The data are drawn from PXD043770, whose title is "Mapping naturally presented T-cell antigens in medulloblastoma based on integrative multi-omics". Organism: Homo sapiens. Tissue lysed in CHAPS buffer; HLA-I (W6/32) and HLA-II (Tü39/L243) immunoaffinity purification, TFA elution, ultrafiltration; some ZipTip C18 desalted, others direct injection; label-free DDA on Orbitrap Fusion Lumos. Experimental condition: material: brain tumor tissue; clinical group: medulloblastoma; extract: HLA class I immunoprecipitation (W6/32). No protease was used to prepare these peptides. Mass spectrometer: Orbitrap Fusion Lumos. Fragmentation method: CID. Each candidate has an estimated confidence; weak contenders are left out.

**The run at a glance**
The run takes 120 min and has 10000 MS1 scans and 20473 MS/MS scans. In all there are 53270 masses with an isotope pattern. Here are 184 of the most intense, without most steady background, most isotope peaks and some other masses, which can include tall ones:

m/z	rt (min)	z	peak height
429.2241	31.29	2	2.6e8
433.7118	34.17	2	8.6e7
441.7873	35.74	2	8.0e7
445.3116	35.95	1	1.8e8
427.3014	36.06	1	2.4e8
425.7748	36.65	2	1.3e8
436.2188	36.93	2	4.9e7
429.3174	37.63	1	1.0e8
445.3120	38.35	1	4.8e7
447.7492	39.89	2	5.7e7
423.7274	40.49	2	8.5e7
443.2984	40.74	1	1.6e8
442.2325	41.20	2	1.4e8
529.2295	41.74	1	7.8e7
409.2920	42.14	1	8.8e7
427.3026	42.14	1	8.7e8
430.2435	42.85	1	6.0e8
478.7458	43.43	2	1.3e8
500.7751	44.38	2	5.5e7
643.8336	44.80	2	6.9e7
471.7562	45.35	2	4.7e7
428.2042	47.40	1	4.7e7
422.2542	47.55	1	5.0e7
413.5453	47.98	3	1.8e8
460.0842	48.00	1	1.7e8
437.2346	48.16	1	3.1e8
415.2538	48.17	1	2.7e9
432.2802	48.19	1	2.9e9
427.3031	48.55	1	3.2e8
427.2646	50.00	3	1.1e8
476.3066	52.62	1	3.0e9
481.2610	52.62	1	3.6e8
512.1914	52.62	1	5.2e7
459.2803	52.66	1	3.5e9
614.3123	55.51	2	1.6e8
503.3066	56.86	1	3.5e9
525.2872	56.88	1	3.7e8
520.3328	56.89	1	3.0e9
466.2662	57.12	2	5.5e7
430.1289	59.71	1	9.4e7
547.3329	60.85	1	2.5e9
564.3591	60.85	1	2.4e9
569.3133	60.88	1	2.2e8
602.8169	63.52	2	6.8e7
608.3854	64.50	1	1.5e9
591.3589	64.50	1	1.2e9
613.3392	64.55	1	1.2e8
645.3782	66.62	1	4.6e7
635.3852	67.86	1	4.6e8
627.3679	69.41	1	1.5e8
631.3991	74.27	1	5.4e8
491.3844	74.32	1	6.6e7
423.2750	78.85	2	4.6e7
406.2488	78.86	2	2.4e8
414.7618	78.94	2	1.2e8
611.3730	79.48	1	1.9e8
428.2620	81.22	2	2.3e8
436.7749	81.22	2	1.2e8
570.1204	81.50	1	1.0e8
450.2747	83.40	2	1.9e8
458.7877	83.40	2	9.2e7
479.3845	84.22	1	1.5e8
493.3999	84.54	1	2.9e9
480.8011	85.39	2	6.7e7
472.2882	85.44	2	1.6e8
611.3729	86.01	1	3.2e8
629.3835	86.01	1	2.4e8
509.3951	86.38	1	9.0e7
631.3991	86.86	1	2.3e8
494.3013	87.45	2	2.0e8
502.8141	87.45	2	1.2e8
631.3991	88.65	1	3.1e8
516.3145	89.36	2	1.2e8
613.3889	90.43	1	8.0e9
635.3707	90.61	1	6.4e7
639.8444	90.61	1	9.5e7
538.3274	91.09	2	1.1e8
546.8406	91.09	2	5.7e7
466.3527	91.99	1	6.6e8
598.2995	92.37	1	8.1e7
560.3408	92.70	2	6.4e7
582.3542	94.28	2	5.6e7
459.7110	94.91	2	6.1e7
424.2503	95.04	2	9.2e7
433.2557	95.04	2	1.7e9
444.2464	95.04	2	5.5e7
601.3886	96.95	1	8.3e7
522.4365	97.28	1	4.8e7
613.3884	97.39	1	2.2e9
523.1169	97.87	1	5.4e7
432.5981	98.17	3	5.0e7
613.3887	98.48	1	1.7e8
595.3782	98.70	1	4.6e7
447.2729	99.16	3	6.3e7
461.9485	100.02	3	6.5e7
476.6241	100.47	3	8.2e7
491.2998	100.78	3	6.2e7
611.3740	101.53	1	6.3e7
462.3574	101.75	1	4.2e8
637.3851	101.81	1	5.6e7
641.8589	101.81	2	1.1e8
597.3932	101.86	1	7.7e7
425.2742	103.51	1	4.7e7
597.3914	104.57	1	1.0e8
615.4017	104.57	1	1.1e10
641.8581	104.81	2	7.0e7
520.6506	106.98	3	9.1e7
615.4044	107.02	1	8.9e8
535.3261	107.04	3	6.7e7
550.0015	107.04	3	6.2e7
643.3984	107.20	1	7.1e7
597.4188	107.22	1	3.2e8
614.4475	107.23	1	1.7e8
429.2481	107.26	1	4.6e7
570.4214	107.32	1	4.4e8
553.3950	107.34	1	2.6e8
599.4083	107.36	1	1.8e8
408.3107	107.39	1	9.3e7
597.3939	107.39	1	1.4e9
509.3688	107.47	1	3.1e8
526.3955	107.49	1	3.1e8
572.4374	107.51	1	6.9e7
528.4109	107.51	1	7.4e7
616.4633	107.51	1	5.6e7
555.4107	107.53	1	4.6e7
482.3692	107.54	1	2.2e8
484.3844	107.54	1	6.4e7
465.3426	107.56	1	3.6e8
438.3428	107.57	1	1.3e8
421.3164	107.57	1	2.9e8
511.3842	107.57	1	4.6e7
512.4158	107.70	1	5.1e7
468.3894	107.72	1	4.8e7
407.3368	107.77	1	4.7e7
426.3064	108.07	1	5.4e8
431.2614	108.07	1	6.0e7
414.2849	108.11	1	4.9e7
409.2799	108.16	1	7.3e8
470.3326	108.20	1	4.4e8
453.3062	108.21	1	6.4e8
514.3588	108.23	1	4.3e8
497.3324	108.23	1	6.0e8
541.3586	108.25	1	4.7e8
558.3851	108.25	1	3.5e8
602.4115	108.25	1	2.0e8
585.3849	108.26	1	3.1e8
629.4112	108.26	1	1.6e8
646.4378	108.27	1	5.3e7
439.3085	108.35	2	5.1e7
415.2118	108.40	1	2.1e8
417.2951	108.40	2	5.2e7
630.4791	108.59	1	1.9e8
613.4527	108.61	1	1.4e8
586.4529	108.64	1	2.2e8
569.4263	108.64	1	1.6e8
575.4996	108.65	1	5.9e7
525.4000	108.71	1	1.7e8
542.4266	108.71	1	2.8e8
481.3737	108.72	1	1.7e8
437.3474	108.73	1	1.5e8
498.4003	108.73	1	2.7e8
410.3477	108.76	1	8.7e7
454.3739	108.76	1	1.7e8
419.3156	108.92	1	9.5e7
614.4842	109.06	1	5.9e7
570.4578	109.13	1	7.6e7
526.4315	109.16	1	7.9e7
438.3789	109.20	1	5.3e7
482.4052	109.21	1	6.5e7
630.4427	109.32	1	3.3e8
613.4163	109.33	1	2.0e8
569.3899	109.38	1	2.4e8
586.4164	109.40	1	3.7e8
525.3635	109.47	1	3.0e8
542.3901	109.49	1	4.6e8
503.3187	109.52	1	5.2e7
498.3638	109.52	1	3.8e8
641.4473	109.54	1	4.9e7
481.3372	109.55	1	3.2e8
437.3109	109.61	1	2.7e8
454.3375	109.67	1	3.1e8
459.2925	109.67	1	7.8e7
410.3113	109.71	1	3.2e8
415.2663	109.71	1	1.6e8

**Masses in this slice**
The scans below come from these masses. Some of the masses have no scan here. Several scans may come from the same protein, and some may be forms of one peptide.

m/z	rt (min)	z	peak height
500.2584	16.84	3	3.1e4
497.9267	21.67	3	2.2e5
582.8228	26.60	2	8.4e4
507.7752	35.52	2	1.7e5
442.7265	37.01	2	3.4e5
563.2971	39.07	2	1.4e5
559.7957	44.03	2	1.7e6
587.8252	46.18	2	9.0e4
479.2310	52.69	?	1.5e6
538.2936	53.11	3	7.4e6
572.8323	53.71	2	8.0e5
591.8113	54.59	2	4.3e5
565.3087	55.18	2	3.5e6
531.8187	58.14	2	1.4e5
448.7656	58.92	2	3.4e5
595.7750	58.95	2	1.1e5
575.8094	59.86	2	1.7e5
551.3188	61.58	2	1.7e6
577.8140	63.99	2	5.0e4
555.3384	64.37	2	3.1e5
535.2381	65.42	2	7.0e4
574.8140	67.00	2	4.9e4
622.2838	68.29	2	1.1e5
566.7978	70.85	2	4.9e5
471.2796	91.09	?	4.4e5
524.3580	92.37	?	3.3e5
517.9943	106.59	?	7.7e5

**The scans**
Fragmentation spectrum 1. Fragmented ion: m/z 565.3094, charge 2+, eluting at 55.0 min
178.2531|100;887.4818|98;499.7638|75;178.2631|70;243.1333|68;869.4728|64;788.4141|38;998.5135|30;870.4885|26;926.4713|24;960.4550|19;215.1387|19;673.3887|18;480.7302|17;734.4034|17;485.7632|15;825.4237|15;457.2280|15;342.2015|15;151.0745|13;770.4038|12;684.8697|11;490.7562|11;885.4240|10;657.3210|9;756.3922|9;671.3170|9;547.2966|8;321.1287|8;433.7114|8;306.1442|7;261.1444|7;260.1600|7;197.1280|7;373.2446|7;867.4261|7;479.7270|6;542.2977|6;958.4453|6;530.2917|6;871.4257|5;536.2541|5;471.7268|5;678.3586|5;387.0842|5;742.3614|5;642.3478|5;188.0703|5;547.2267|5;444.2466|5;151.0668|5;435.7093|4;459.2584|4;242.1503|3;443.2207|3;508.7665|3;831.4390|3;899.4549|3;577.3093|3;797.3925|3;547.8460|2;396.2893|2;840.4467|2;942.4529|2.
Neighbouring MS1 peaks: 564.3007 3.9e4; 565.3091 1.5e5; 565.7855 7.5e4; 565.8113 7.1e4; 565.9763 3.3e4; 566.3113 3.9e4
Sequence: IEVDGKQVEL [99%]
Protein: Transforming protein RhoA (RHOA, P61586) (or a close relative)
Peak labels:
* 261.1444 = y2
* 673.3887 = y6
* 788.4141 = y7
* 887.4818 = y8
* 444.2466 = y8^2
* 508.7665 = y9^2
* 243.1333 = b2
* 342.2015 = b3
* 457.2280 = b4
* 642.3478 = b6
* 770.4038 = b7
* 869.4728 = b8
* 998.5135 = b9
* 499.7638 = b9^2
* 490.7562 = b9-18^2
* 215.1387 = a2
Probable second peptide in the scan: AVYSRTFTW (2+, m/z 565.79): y2 306.1442, b5 577.3093, b6 678.3586, y6 797.3925, b7 825.4237, b8 926.4713, y7 960.4550

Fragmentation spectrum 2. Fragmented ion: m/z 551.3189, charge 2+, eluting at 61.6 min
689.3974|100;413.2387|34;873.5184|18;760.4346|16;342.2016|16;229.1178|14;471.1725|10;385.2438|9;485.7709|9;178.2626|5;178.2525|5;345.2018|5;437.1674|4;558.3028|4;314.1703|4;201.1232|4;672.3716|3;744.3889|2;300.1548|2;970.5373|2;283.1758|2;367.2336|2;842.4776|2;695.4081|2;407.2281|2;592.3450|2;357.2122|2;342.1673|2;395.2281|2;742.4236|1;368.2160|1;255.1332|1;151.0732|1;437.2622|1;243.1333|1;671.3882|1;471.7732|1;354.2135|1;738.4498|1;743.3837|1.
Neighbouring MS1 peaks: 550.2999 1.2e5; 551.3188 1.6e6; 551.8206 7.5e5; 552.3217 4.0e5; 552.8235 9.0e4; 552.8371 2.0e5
Sequence: VELAPGKFQL [99%]
Protein: Inter-alpha-trypsin inhibitor heavy chain H2 (ITIH2, P19823)
Peak labels:
* 407.2281 = y3
* 592.3450 = y5
* 689.3974 = y6
* 345.2018 = y6^2
* 760.4346 = y7
* 873.5184 = y8
* 437.2622 = y8^2
* 229.1178 = b2
* 342.2016 = b3
* 413.2387 = b4
* 695.4081 = b7
* 842.4776 = b8
* 970.5373 = b9
* 485.7709 = b9^2
* 243.1333 = y2-17
* 672.3716 = y6-17
* 395.2281 = b4-18
* 201.1232 = a2
* 385.2438 = a4
* 283.1758 = int PGK
* 314.1703 = int ELA
* 354.2135 = int APGK
* 558.3028 = int PGKFQ

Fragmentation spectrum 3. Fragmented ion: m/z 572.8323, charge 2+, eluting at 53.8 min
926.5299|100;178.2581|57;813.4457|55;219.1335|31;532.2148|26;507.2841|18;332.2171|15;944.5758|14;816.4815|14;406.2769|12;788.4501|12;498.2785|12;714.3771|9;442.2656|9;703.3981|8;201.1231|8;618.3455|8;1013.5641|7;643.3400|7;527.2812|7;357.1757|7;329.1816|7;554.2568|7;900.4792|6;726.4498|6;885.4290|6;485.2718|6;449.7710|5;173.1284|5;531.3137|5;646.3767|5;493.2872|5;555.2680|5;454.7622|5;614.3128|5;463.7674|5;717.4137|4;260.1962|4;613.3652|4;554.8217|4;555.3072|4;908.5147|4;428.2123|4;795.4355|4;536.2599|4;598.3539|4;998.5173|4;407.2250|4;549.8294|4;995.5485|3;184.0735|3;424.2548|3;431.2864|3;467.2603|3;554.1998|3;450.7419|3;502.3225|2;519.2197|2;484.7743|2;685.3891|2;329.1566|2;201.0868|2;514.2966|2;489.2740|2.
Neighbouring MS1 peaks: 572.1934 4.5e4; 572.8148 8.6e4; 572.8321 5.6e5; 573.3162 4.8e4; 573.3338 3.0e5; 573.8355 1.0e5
Sequence: AEKLGGSAVISL [99%]
Protein: Cofilin-1 (CFL1, P23528)
Peak labels:
* 219.1335 = y2
* 332.2171 = y3
* 431.2864 = y4
* 502.3225 = y5
* 646.3767 = y7
* 703.3981 = y8
* 816.4815 = y9
* 944.5758 = y10
* 201.0868 = b2
* 329.1816 = b3
* 442.2656 = b4
* 643.3400 = b7
* 714.3771 = b8
* 813.4457 = b9
* 407.2250 = b9^2
* 926.5299 = b10
* 463.7674 = b10^2
* 1013.5641 = b11
* 507.2841 = b11^2
* 201.1231 = y2-18
* 685.3891 = y8-18
* 424.2548 = b4-18
* 795.4355 = b9-18
* 908.5147 = b10-18
* 454.7622 = b10-18^2
* 995.5485 = b11-18
* 498.2785 = b11-18^2

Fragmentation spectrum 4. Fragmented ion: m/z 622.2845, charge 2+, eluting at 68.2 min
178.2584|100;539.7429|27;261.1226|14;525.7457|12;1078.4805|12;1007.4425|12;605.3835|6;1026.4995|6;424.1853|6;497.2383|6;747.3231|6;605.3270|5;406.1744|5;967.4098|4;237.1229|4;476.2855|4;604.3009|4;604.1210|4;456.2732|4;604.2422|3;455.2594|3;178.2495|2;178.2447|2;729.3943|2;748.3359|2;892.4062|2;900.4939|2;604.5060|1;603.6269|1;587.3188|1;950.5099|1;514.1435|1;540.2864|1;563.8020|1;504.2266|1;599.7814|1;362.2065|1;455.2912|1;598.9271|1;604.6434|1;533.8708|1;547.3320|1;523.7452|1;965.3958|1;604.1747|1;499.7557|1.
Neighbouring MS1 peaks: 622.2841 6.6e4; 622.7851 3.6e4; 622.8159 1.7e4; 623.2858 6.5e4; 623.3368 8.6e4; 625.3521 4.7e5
Sequence: YLM(ox)HWPYAF [99%]
Protein: Aldo-keto reductase family 1 member A1 (AKR1A1, P14550)
Peak labels:
* 237.1229 = y2
* 497.2383 = y4
* 967.4098 = y7
* 424.1853 = b3
* 747.3231 = b5
* 1007.4425 = b7
* 504.2266 = b7^2
* 1078.4805 = b8
* 539.7429 = b8^2
* 406.1744 = b3-18

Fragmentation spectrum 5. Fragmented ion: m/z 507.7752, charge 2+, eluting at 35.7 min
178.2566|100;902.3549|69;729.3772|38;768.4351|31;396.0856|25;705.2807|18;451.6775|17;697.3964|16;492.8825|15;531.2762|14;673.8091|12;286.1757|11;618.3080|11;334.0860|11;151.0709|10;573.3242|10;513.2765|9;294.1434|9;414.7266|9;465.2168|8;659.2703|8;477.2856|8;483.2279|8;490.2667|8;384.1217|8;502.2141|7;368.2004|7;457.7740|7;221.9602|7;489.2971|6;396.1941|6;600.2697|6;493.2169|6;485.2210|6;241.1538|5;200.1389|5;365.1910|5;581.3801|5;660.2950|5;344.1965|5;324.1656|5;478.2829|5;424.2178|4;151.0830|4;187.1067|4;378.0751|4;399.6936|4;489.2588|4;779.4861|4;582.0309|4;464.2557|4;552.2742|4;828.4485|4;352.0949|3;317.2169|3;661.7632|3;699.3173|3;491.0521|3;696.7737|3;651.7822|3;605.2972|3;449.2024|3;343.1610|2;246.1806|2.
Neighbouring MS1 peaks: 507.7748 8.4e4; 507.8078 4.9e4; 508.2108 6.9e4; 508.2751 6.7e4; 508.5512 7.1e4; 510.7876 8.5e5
Sequence: VSVCRSPVPA [55%]
Protein: Condensin-2 complex subunit H2 (NCAPH2, Q6IBW4), if the peptide is right
Peak labels:
* 187.1067 = b2
* 286.1757 = b3
* 729.3772 = b7
* 365.1910 = b7^2
* 828.4485 = b8
* 414.7266 = b8^2

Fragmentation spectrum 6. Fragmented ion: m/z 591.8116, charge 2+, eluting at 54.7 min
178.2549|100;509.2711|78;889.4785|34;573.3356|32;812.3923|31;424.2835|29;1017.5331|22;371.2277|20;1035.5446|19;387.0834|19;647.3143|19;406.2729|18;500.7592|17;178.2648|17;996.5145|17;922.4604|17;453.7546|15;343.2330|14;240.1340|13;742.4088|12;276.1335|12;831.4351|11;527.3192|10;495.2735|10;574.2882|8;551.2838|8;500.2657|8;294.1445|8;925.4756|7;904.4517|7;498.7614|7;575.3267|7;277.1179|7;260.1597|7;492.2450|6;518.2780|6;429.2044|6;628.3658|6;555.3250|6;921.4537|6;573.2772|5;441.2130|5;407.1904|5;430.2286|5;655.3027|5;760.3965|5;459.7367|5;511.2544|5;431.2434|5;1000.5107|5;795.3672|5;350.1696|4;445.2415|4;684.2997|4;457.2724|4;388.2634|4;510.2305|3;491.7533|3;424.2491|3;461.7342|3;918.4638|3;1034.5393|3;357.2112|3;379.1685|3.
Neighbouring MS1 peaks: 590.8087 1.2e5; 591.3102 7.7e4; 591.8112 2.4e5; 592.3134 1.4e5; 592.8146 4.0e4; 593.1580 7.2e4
Sequence: VSAIKENFQF [99%]
Protein: Protein mono-ADP-ribosyltransferase PARP14 (PARP14, Q460N5)
Peak labels:
* 294.1445 = y2
* 441.2130 = y3
* 684.2997 = y5
* 812.3923 = y6
* 925.4756 = y7
* 996.5145 = y8
* 498.7614 = y8^2
* 371.2277 = b4
* 628.3658 = b6
* 742.4088 = b7
* 889.4785 = b8
* 445.2415 = b8^2
* 1017.5331 = b9
* 509.2711 = b9^2
* 276.1335 = y2-18
* 277.1179 = y2-17
* 795.3672 = y6-17
* 240.1340 = b3-18
* 1000.5107 = b9-17
* 500.2657 = b9-18^2
* 500.7592 = b9-17^2
* 343.2330 = a4

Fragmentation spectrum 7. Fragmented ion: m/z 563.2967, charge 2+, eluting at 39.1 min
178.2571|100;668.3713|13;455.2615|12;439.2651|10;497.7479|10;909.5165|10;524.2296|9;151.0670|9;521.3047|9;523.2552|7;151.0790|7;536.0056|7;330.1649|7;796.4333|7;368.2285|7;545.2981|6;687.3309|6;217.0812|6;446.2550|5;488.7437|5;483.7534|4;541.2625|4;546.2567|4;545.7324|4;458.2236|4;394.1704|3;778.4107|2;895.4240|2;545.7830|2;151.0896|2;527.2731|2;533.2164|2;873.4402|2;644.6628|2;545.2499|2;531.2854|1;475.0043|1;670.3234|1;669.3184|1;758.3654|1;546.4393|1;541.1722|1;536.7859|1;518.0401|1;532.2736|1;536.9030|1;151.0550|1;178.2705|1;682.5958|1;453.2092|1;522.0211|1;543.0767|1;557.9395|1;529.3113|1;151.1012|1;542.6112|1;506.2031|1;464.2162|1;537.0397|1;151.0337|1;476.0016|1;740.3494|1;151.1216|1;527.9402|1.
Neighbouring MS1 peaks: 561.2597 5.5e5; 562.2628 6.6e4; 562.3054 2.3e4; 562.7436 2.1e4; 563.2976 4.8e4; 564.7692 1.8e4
Sequence: SELQTQAHVI [99%]
Protein: A-kinase anchor protein 12 (AKAP12, Q02952)
Peak labels:
* 368.2285 = y3
* 439.2651 = y4
* 668.3713 = y6
* 796.4333 = y7
* 909.5165 = y8
* 455.2615 = y8^2
* 217.0812 = b2
* 330.1649 = b3
* 458.2236 = b4
* 687.3309 = b6
* 758.3654 = b7
* 895.4240 = b8
* 497.7479 = b9^2
* 446.2550 = y8-18^2
* 541.2625 = b5-18
* 669.3184 = b6-18
* 740.3494 = b7-18
* 488.7437 = b9-18^2

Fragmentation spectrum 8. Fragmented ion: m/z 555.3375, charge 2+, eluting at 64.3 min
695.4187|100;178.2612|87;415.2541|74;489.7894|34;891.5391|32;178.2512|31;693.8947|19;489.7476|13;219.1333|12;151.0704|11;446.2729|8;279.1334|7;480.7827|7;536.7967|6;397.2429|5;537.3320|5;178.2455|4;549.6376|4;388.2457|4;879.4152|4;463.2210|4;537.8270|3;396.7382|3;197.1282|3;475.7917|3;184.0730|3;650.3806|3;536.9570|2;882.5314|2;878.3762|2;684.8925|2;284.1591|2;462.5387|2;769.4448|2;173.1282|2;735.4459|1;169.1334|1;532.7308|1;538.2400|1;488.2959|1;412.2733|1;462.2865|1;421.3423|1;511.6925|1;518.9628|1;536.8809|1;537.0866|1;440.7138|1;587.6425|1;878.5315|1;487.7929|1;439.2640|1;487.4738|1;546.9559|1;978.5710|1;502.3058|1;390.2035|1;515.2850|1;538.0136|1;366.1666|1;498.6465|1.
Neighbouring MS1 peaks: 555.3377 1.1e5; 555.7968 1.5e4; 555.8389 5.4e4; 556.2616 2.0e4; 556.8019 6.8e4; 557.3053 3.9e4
Sequence: ARLPSGLPVSL [99%]
Protein: Lumican (LUM, P51884)
Peak labels:
* 219.1333 = y2
* 415.2541 = y4
* 769.4448 = y8
* 882.5314 = y9
* 695.4187 = b7
* 396.7382 = b8^2
* 891.5391 = b9
* 446.2729 = b9^2
* 978.5710 = b10
* 489.7894 = b10^2
* 397.2429 = y4-18
* 480.7827 = b10-18^2
* 169.1334 = int PV-28
* 197.1282 = int PV
* 284.1591 = int PVS

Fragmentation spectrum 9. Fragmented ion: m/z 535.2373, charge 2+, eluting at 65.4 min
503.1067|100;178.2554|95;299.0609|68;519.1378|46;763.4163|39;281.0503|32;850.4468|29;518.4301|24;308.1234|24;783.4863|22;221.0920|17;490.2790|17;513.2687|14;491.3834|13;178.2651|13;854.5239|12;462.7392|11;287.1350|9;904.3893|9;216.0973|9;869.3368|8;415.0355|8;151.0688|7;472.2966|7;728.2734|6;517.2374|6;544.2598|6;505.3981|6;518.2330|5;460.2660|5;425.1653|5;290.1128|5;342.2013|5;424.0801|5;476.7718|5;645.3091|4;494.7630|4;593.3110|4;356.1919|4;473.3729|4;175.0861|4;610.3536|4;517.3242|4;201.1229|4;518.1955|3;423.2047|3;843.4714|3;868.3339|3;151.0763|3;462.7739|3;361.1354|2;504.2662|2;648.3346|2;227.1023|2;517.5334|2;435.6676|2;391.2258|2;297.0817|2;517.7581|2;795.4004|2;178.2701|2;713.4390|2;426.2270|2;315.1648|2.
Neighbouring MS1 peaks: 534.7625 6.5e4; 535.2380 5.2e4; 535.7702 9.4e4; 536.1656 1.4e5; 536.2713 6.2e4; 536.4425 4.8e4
Sequence: DIISDTSGDF [90%]
Protein: Annexin A2 (ANXA2, P07355) (or a close relative)
Peak labels:
* 425.1653 = y4
* 728.2734 = y7
* 342.2013 = b3
* 544.2598 = b5
* 645.3091 = b6
* 904.3893 = b9
* 201.1229 = a2

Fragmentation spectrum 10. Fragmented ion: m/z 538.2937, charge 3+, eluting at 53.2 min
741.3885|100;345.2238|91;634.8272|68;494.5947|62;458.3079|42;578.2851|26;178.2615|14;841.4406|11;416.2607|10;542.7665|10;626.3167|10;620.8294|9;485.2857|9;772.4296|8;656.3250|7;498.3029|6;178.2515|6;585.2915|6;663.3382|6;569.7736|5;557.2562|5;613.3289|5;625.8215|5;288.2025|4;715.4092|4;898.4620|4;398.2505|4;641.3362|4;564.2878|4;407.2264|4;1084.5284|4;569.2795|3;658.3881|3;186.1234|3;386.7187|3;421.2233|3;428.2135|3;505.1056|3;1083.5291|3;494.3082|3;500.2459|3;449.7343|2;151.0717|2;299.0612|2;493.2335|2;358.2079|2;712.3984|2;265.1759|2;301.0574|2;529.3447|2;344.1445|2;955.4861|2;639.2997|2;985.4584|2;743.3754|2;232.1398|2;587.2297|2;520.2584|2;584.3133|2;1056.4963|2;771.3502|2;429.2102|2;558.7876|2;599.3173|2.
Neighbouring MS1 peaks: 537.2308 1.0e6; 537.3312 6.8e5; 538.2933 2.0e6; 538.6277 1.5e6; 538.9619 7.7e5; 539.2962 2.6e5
Sequence: GKVNVDEVGGEALGRL [90%]
Protein: Hemoglobin subunit beta (HBB, P68871) (or a close relative)
Peak labels:
* 288.2025 = y2
* 345.2238 = y3
* 458.3079 = y4
* 529.3447 = y5
* 265.1759 = y5^2
* 658.3881 = y6
* 715.4092 = y7
* 358.2079 = y7^2
* 772.4296 = y8
* 386.7187 = y8^2
* 186.1234 = b2
* 498.3029 = b5
* 613.3289 = b6
* 841.4406 = b8
* 421.2233 = b8^2
* 898.4620 = b9
* 449.7343 = b9^2
* 955.4861 = b10
* 1084.5284 = b11
* 542.7665 = b11^2
* 578.2851 = b12^2
* 634.8272 = b13^2
* 663.3382 = b14^2
* 741.3885 = b15^2
* 656.3250 = y13-17^2
* 569.2795 = b12-18^2
* 569.7736 = b12-17^2
* 625.8215 = b13-18^2
* 626.3167 = b13-17^2
* 344.1445 = int VDE
* 398.2505 = int ALGR
* 428.2135 = int VNVD

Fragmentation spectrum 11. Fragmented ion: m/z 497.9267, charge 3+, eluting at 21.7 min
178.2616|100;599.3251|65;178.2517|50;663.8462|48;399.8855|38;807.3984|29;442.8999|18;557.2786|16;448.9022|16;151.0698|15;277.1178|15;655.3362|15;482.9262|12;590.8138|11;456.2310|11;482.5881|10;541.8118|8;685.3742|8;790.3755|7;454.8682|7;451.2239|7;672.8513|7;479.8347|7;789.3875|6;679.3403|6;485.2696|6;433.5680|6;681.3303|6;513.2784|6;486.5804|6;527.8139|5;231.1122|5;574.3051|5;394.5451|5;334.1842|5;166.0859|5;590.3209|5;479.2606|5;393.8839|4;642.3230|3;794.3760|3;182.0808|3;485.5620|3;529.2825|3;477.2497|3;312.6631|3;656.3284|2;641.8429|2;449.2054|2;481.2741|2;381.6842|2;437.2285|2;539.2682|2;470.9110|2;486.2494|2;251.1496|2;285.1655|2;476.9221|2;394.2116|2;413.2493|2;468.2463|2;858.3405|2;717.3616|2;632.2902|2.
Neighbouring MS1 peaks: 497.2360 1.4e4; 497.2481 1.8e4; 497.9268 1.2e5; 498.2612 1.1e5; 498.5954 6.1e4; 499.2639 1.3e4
Sequence: RQGNTKQRIDEF [99%]
Protein: Moesin (MSN, P26038) (or a close relative)
Peak labels:
* 166.0859 = y1
* 679.3403 = y5
* 807.3984 = y6
* 468.2463 = y7^2
* 285.1655 = b2
* 456.2310 = b4
* 557.2786 = b5
* 685.3742 = b6
* 485.2696 = b8^2
* 541.8118 = b9^2
* 599.3251 = b10^2
* 663.8462 = b11^2
* 277.1178 = y2-18
* 789.3875 = y6-18
* 790.3755 = y6-17
* 539.2682 = b5-18
* 334.1842 = b6-18^2
* 590.3209 = b10-18^2
* 590.8138 = b10-17^2
* 655.3362 = b11-17^2
* 529.2825 = a5
* 513.2784 = int QRID

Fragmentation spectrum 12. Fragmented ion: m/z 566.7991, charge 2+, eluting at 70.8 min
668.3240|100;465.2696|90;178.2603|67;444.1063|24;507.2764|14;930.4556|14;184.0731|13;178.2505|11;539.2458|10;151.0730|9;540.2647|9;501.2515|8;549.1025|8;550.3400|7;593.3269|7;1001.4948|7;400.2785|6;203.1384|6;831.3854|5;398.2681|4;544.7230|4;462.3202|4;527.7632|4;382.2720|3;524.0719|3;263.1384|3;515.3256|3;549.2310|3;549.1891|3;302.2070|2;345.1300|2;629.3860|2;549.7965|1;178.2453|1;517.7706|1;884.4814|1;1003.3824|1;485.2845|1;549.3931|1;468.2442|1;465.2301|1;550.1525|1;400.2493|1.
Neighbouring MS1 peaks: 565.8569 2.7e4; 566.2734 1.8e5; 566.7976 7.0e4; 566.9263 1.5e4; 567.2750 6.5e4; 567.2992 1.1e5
Sequence: AEPELQYVAL [99%]
Protein: AP-1 complex subunit beta-1 (AP1B1, Q10567)
Peak labels:
* 203.1384 = y2
* 302.2070 = y3
* 465.2696 = y4
* 593.3269 = y5
* 540.2647 = b5
* 668.3240 = b6
* 831.3854 = b7
* 930.4556 = b8
* 1001.4948 = b9
* 263.1384 = int YV
* 468.2442 = int PELQ

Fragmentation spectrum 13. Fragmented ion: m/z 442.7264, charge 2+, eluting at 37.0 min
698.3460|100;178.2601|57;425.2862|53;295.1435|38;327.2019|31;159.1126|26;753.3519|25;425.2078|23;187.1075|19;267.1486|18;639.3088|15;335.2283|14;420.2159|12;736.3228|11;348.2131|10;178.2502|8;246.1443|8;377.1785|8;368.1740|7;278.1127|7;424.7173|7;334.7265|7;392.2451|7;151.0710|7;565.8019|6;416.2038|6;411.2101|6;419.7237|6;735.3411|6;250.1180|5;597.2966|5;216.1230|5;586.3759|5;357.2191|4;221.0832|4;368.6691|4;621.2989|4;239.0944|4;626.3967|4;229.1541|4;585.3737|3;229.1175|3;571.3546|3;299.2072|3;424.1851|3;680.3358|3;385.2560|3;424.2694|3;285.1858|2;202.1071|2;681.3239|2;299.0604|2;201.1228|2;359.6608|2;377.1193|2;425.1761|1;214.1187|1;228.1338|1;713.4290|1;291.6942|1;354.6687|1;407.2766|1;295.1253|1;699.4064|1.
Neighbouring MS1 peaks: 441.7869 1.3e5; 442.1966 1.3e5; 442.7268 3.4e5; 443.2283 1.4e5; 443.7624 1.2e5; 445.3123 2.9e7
Sequence: SVTDHVNL [95%]
Protein: Serum amyloid P-component (APCS, P02743)
Peak labels:
* 246.1443 = y2
* 597.2966 = y5
* 698.3460 = y6
* 187.1075 = b2
* 639.3088 = b6
* 753.3519 = b7
* 377.1785 = b7^2
* 228.1338 = y2-18
* 229.1175 = y2-17
* 327.2019 = y3-18
* 680.3358 = y6-18
* 681.3239 = y6-17
* 621.2989 = b6-18
* 735.3411 = b7-18
* 736.3228 = b7-17
* 368.1740 = b7-18^2
* 368.6691 = b7-17^2
* 159.1126 = a2

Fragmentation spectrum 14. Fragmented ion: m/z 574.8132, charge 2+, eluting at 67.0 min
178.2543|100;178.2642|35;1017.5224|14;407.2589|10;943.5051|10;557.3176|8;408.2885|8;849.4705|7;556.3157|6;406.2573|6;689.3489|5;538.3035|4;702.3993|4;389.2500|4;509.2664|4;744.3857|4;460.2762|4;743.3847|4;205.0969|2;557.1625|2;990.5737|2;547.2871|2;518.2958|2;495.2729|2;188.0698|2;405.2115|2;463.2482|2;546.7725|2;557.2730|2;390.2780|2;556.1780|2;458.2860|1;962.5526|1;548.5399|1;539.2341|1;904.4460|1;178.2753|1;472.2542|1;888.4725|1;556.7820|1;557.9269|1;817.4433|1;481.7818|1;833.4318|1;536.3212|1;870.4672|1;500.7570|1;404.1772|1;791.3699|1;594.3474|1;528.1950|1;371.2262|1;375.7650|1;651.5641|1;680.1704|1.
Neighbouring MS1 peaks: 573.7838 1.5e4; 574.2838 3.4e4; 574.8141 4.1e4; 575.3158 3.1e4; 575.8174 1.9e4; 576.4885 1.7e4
Sequence: GEIFELKAEL [99%]
Protein: AP-1 complex subunit beta-1 (AP1B1, Q10567) (or a close relative)
Peak labels:
* 460.2762 = y4
* 702.3993 = y6
* 849.4705 = y7
* 962.5526 = y8
* 481.7818 = y8^2
* 689.3489 = b6
* 817.4433 = b7
* 888.4725 = b8
* 1017.5224 = b9
* 509.2664 = b9^2
* 870.4672 = b8-18
* 500.7570 = b9-17^2

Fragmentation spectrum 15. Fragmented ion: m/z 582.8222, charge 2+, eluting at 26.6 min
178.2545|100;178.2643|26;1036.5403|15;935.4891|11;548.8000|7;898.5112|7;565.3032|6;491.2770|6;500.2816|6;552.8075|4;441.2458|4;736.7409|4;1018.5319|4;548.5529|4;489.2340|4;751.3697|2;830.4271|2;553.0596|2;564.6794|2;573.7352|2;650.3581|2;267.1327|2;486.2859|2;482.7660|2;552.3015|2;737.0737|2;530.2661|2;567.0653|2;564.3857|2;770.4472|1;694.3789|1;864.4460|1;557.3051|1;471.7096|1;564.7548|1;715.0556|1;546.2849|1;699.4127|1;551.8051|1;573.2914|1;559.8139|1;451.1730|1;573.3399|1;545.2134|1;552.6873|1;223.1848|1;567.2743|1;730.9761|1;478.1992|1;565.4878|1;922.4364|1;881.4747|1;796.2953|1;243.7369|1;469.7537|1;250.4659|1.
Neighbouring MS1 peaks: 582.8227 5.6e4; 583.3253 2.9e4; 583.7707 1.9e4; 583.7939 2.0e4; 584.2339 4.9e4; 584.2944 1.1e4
Sequence: KTAIREAQTF [99%]
Protein: Tyrosine-protein kinase BAZ1B (BAZ1B, Q9UIG0)
Peak labels:
* 267.1327 = y2
* 751.3697 = y6
* 864.4460 = y7
* 935.4891 = y8
* 1036.5403 = y9
* 699.4127 = b6
* 770.4472 = b7
* 898.5112 = b8
* 500.2816 = b9^2
* 1018.5319 = y9-18
* 881.4747 = b8-17
* 441.2458 = b8-17^2
* 491.2770 = b9-18^2

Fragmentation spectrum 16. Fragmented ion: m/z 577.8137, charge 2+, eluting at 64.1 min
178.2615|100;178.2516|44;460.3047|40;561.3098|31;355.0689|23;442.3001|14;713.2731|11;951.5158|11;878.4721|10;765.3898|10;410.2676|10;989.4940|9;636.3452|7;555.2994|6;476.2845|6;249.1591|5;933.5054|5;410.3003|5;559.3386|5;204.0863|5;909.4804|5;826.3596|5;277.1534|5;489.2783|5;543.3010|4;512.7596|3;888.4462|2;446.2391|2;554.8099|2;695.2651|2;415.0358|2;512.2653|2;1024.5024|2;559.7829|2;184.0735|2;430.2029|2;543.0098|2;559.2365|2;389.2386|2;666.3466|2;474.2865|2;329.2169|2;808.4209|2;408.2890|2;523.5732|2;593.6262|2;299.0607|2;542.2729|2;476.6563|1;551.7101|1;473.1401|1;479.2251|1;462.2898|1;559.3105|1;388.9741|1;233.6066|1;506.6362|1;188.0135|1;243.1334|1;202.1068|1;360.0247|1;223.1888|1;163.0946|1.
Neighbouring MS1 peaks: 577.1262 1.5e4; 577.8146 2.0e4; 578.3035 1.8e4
Sequence: YLIEFSRNL [90%]
Protein: Cingulin-like protein 1 (CGNL1, Q0VF96)
Peak labels:
* 489.2783 = y4
* 636.3452 = y5
* 765.3898 = y6
* 878.4721 = y7
* 277.1534 = b2
* 666.3466 = b5
* 909.4804 = b7
* 512.2653 = b8^2
* 446.2391 = b7-18^2
* 249.1591 = a2

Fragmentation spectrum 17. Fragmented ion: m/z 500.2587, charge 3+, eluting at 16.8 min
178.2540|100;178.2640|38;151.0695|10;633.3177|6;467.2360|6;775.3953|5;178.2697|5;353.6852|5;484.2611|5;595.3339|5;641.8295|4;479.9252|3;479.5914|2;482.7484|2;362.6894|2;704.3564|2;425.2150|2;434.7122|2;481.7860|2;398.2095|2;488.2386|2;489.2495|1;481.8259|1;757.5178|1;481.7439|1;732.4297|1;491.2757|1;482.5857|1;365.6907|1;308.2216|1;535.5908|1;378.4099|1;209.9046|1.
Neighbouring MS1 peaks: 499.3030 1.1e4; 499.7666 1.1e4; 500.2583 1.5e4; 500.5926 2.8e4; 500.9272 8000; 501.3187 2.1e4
Sequence: (pyro)-QRGAAKEAAGKSSGPT [90%]
Protein: Heterogeneous nuclear ribonucleoprotein U (HNRNPU, Q00839)
Peak labels:
* 633.3177 = y7
* 704.3564 = y8
* 775.3953 = y9
* 467.2360 = b5
* 595.3339 = b6
* 362.6894 = b7^2
* 398.2095 = b8^2
* 641.8295 = b14^2
* 353.6852 = b7-18^2
* 425.2150 = b9-17^2

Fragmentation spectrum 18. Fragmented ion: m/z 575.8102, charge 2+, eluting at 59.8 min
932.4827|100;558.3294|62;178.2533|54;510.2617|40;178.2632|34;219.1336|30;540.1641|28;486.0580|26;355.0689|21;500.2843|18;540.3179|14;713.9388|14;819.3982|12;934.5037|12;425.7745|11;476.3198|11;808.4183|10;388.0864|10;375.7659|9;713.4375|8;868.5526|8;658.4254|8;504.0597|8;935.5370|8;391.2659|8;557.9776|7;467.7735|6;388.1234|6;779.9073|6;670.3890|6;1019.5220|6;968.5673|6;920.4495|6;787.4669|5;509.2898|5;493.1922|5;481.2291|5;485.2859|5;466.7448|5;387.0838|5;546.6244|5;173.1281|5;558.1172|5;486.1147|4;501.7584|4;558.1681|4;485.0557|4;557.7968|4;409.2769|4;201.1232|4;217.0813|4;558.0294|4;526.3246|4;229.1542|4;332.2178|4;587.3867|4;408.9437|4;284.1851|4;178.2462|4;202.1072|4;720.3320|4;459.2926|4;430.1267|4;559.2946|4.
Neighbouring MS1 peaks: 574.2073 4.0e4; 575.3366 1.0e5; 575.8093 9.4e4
Sequence: SEFEARVISL [99%]
Protein: Tyrosine-protein kinase BAZ1B (BAZ1B, Q9UIG0)
Peak labels:
* 219.1336 = y2
* 332.2178 = y3
* 587.3867 = y5
* 658.4254 = y6
* 787.4669 = y7
* 467.7735 = y8^2
* 217.0813 = b2
* 493.1922 = b4
* 720.3320 = b6
* 819.3982 = b7
* 932.4827 = b8
* 466.7448 = b8^2
* 1019.5220 = b9
* 510.2617 = b9^2
* 201.1232 = y2-18

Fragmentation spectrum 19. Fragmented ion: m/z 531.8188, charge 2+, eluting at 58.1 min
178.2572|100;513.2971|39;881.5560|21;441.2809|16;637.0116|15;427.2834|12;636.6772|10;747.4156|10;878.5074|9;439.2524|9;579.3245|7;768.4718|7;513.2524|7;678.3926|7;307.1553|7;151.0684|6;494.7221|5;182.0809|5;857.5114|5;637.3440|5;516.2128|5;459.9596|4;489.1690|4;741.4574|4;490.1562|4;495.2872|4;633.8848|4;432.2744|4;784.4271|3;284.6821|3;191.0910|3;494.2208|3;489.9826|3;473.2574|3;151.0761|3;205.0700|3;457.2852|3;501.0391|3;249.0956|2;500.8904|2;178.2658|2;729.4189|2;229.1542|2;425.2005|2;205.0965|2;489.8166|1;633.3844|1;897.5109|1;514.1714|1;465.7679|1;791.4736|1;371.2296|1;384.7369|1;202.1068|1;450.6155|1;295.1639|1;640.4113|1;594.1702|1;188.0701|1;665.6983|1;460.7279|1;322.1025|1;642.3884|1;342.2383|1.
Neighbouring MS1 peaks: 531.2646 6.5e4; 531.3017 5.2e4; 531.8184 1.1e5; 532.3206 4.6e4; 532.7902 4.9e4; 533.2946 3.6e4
Sequence: ALSLVRQLY [99%]
Protein: ATP-dependent RNA helicase A (DHX9, Q08211)
Peak labels:
* 182.0809 = y1
* 295.1639 = y2
* 579.3245 = y4
* 678.3926 = y5
* 791.4736 = y6
* 878.5074 = y7
* 640.4113 = b6
* 768.4718 = b7
* 384.7369 = b7^2
* 881.5560 = b8
* 441.2809 = b8^2
* 432.2744 = b8-18^2

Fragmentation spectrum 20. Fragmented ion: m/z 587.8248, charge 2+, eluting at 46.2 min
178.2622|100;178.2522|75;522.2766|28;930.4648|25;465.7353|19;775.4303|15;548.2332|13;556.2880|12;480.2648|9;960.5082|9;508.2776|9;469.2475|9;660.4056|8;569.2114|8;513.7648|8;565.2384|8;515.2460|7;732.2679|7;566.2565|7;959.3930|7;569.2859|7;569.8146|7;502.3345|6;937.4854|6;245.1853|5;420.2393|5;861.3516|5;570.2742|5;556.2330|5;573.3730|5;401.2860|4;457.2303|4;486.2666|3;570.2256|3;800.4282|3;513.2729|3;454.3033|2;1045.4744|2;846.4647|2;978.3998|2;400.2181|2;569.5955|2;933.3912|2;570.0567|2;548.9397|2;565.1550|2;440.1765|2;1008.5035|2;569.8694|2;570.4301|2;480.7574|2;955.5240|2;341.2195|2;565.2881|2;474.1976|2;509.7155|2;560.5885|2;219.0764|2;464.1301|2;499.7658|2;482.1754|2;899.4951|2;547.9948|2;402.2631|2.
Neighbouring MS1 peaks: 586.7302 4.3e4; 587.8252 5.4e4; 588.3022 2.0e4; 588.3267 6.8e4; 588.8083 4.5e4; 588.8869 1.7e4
Sequence: ITNADSATRLL [99%]
Protein: Stomatin (STOM, P27105)
Peak labels:
* 245.1853 = y2
* 401.2860 = y3
* 502.3345 = y4
* 573.3730 = y5
* 660.4056 = y6
* 775.4303 = y7
* 846.4647 = y8
* 960.5082 = y9
* 480.7574 = y9^2
* 400.2181 = b4
* 515.2460 = b5
* 930.4648 = b9
* 465.7353 = b9^2
* 522.2766 = b10^2
* 513.2729 = b10-18^2
* 513.7648 = b10-17^2

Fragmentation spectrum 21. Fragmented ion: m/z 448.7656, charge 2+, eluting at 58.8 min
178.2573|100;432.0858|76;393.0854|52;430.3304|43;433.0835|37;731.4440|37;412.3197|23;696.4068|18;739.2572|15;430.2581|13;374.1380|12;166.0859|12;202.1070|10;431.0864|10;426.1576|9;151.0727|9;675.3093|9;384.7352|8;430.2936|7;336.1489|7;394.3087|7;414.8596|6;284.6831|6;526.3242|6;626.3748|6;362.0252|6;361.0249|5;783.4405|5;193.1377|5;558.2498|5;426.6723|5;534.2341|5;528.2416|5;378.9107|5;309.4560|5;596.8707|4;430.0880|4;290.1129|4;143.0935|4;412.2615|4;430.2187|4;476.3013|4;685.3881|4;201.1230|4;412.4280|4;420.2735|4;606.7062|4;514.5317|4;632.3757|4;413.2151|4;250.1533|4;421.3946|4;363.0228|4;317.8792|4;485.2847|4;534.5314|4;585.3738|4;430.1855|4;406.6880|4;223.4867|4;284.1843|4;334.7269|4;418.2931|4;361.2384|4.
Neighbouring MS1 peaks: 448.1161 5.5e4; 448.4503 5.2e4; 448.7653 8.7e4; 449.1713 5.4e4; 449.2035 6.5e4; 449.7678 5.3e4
Sequence: LSGKVFVF [85%]
Protein: Serum amyloid P-component (APCS, P02743)
Peak labels:
* 166.0859 = y1
* 696.4068 = y6
* 783.4405 = y7
* 201.1230 = b2
* 632.3757 = b6
* 731.4440 = b7

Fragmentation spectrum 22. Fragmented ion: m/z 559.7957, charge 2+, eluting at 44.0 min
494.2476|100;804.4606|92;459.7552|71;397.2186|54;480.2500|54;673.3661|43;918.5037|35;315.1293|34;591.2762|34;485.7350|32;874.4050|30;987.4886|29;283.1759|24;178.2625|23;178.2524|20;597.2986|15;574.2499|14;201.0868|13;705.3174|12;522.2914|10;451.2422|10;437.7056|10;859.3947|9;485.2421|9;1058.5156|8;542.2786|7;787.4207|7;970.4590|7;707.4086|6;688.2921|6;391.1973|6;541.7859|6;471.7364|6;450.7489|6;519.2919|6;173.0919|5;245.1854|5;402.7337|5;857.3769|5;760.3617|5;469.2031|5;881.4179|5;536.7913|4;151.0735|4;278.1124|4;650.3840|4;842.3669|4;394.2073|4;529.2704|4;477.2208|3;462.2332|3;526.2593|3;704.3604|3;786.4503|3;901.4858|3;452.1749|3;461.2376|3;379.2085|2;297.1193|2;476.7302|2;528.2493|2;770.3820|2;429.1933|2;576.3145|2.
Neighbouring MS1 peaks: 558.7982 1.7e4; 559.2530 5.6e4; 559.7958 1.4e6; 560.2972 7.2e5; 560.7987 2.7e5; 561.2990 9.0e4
Sequence: AENPGKYNIL [99%]
Protein: Heterogeneous nuclear ribonucleoprotein U (HNRNPU, Q00839)
Peak labels:
* 245.1854 = y2
* 522.2914 = y4
* 650.3840 = y5
* 707.4086 = y6
* 804.4606 = y7
* 402.7337 = y7^2
* 918.5037 = y8
* 459.7552 = y8^2
* 201.0868 = b2
* 315.1293 = b3
* 469.2031 = b5
* 597.2986 = b6
* 760.3617 = b7
* 874.4050 = b8
* 437.7056 = b8^2
* 987.4886 = b9
* 494.2476 = b9^2
* 451.2422 = y8-17^2
* 297.1193 = b3-18
* 452.1749 = b5-17
* 857.3769 = b8-17
* 429.1933 = b8-17^2
* 970.4590 = b9-17
* 485.2421 = b9-18^2
* 485.7350 = b9-17^2
* 173.0919 = a2
* 278.1124 = int YN
* 283.1759 = int PGK
* 391.1973 = int YNI
* 397.2186 = int NPGK
* 519.2919 = int KYNI
* 673.3661 = int PGKYNI

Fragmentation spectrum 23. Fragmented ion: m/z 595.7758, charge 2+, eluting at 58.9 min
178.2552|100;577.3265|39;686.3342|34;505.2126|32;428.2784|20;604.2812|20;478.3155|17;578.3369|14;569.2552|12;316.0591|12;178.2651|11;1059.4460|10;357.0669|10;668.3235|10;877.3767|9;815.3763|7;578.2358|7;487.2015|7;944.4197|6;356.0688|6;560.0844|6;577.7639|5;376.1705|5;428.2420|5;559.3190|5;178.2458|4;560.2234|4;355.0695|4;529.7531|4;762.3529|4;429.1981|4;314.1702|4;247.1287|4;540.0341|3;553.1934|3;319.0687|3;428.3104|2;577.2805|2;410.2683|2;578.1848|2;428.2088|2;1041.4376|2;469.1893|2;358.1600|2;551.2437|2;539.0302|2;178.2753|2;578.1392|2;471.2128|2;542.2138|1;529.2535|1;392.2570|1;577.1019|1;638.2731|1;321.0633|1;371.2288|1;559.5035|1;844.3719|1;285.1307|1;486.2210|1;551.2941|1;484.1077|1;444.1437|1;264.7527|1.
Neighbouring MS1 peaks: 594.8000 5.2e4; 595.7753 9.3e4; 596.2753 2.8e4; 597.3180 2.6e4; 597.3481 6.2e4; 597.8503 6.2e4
Sequence: VDVDGTVEEDL [99%]
Protein: Endoplasmin (HSP90B1, P14625)
Peak labels:
* 247.1287 = y2
* 376.1705 = y3
* 505.2126 = y4
* 604.2812 = y5
* 762.3529 = y7
* 877.3767 = y8
* 314.1702 = b3
* 429.1981 = b4
* 486.2210 = b5
* 686.3342 = b7
* 815.3763 = b8
* 944.4197 = b9
* 1059.4460 = b10
* 358.1600 = y3-18
* 487.2015 = y4-18
* 569.2552 = b6-18
* 668.3235 = b7-18
* 1041.4376 = b10-18

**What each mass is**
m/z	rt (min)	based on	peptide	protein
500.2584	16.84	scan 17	(pyro)-QRGAAKEAAGKSSGPT	HNRNPU
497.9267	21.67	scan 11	RQGNTKQRIDEF	MSN (or a close relative)
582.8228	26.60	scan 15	KTAIREAQTF	BAZ1B
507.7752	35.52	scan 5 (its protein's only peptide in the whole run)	VSVCRSPVPA (uncertain)	NCAPH2, if the peptide is right (rests on one peptide)
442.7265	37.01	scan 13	SVTDHVNL	APCS
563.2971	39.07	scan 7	SELQTQAHVI	AKAP12
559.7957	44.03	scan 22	AENPGKYNIL	HNRNPU
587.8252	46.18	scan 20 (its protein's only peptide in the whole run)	ITNADSATRLL	STOM (rests on one peptide)
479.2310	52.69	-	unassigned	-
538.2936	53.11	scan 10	GKVNVDEVGGEALGRL	HBB (or a close relative)
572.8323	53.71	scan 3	AEKLGGSAVISL	CFL1
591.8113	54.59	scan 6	VSAIKENFQF	PARP14
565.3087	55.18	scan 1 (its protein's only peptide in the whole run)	IEVDGKQVEL	RHOA (or a close relative) (rests on one peptide)
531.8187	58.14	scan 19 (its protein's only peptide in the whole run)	ALSLVRQLY	DHX9 (rests on one peptide)
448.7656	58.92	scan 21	LSGKVFVF	APCS
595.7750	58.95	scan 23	VDVDGTVEEDL	HSP90B1
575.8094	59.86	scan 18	SEFEARVISL	BAZ1B
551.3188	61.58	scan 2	VELAPGKFQL	ITIH2
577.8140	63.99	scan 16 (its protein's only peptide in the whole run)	YLIEFSRNL	CGNL1 (rests on one peptide)
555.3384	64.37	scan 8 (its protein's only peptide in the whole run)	ARLPSGLPVSL	LUM (rests on one peptide)
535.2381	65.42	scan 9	DIISDTSGDF	ANXA2 (or a close relative)
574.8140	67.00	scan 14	GEIFELKAEL	AP1B1 (or a close relative)
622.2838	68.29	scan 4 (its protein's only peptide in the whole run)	YLM(ox)HWPYAF	AKR1A1 (rests on one peptide)
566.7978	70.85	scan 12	AEPELQYVAL	AP1B1
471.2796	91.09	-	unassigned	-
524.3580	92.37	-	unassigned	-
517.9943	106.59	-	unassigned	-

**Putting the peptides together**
- Scans 12 and 14: 2 peptides of AP-1 complex subunit beta-1 (AP1B1, Q10567). These scans cover residues 13-22 and 294-303 of its 949 residues. 1 of the peptides could also come from a close relative.
- Scans 13 and 21: 2 peptides of Serum amyloid P-component (APCS, P02743). These scans cover residues 23-30 and 34-41 of its 223 residues.
- Scans 15 and 18: 2 peptides of Tyrosine-protein kinase BAZ1B (BAZ1B, Q9UIG0). These scans cover residues 1078-1087 and 1153-1162 of its 1483 residues.
- Scans 17 and 22: 2 peptides of Heterogeneous nuclear ribonucleoprotein U (HNRNPU, Q00839). These scans cover residues 176-191 and 519-528 of its 825 residues.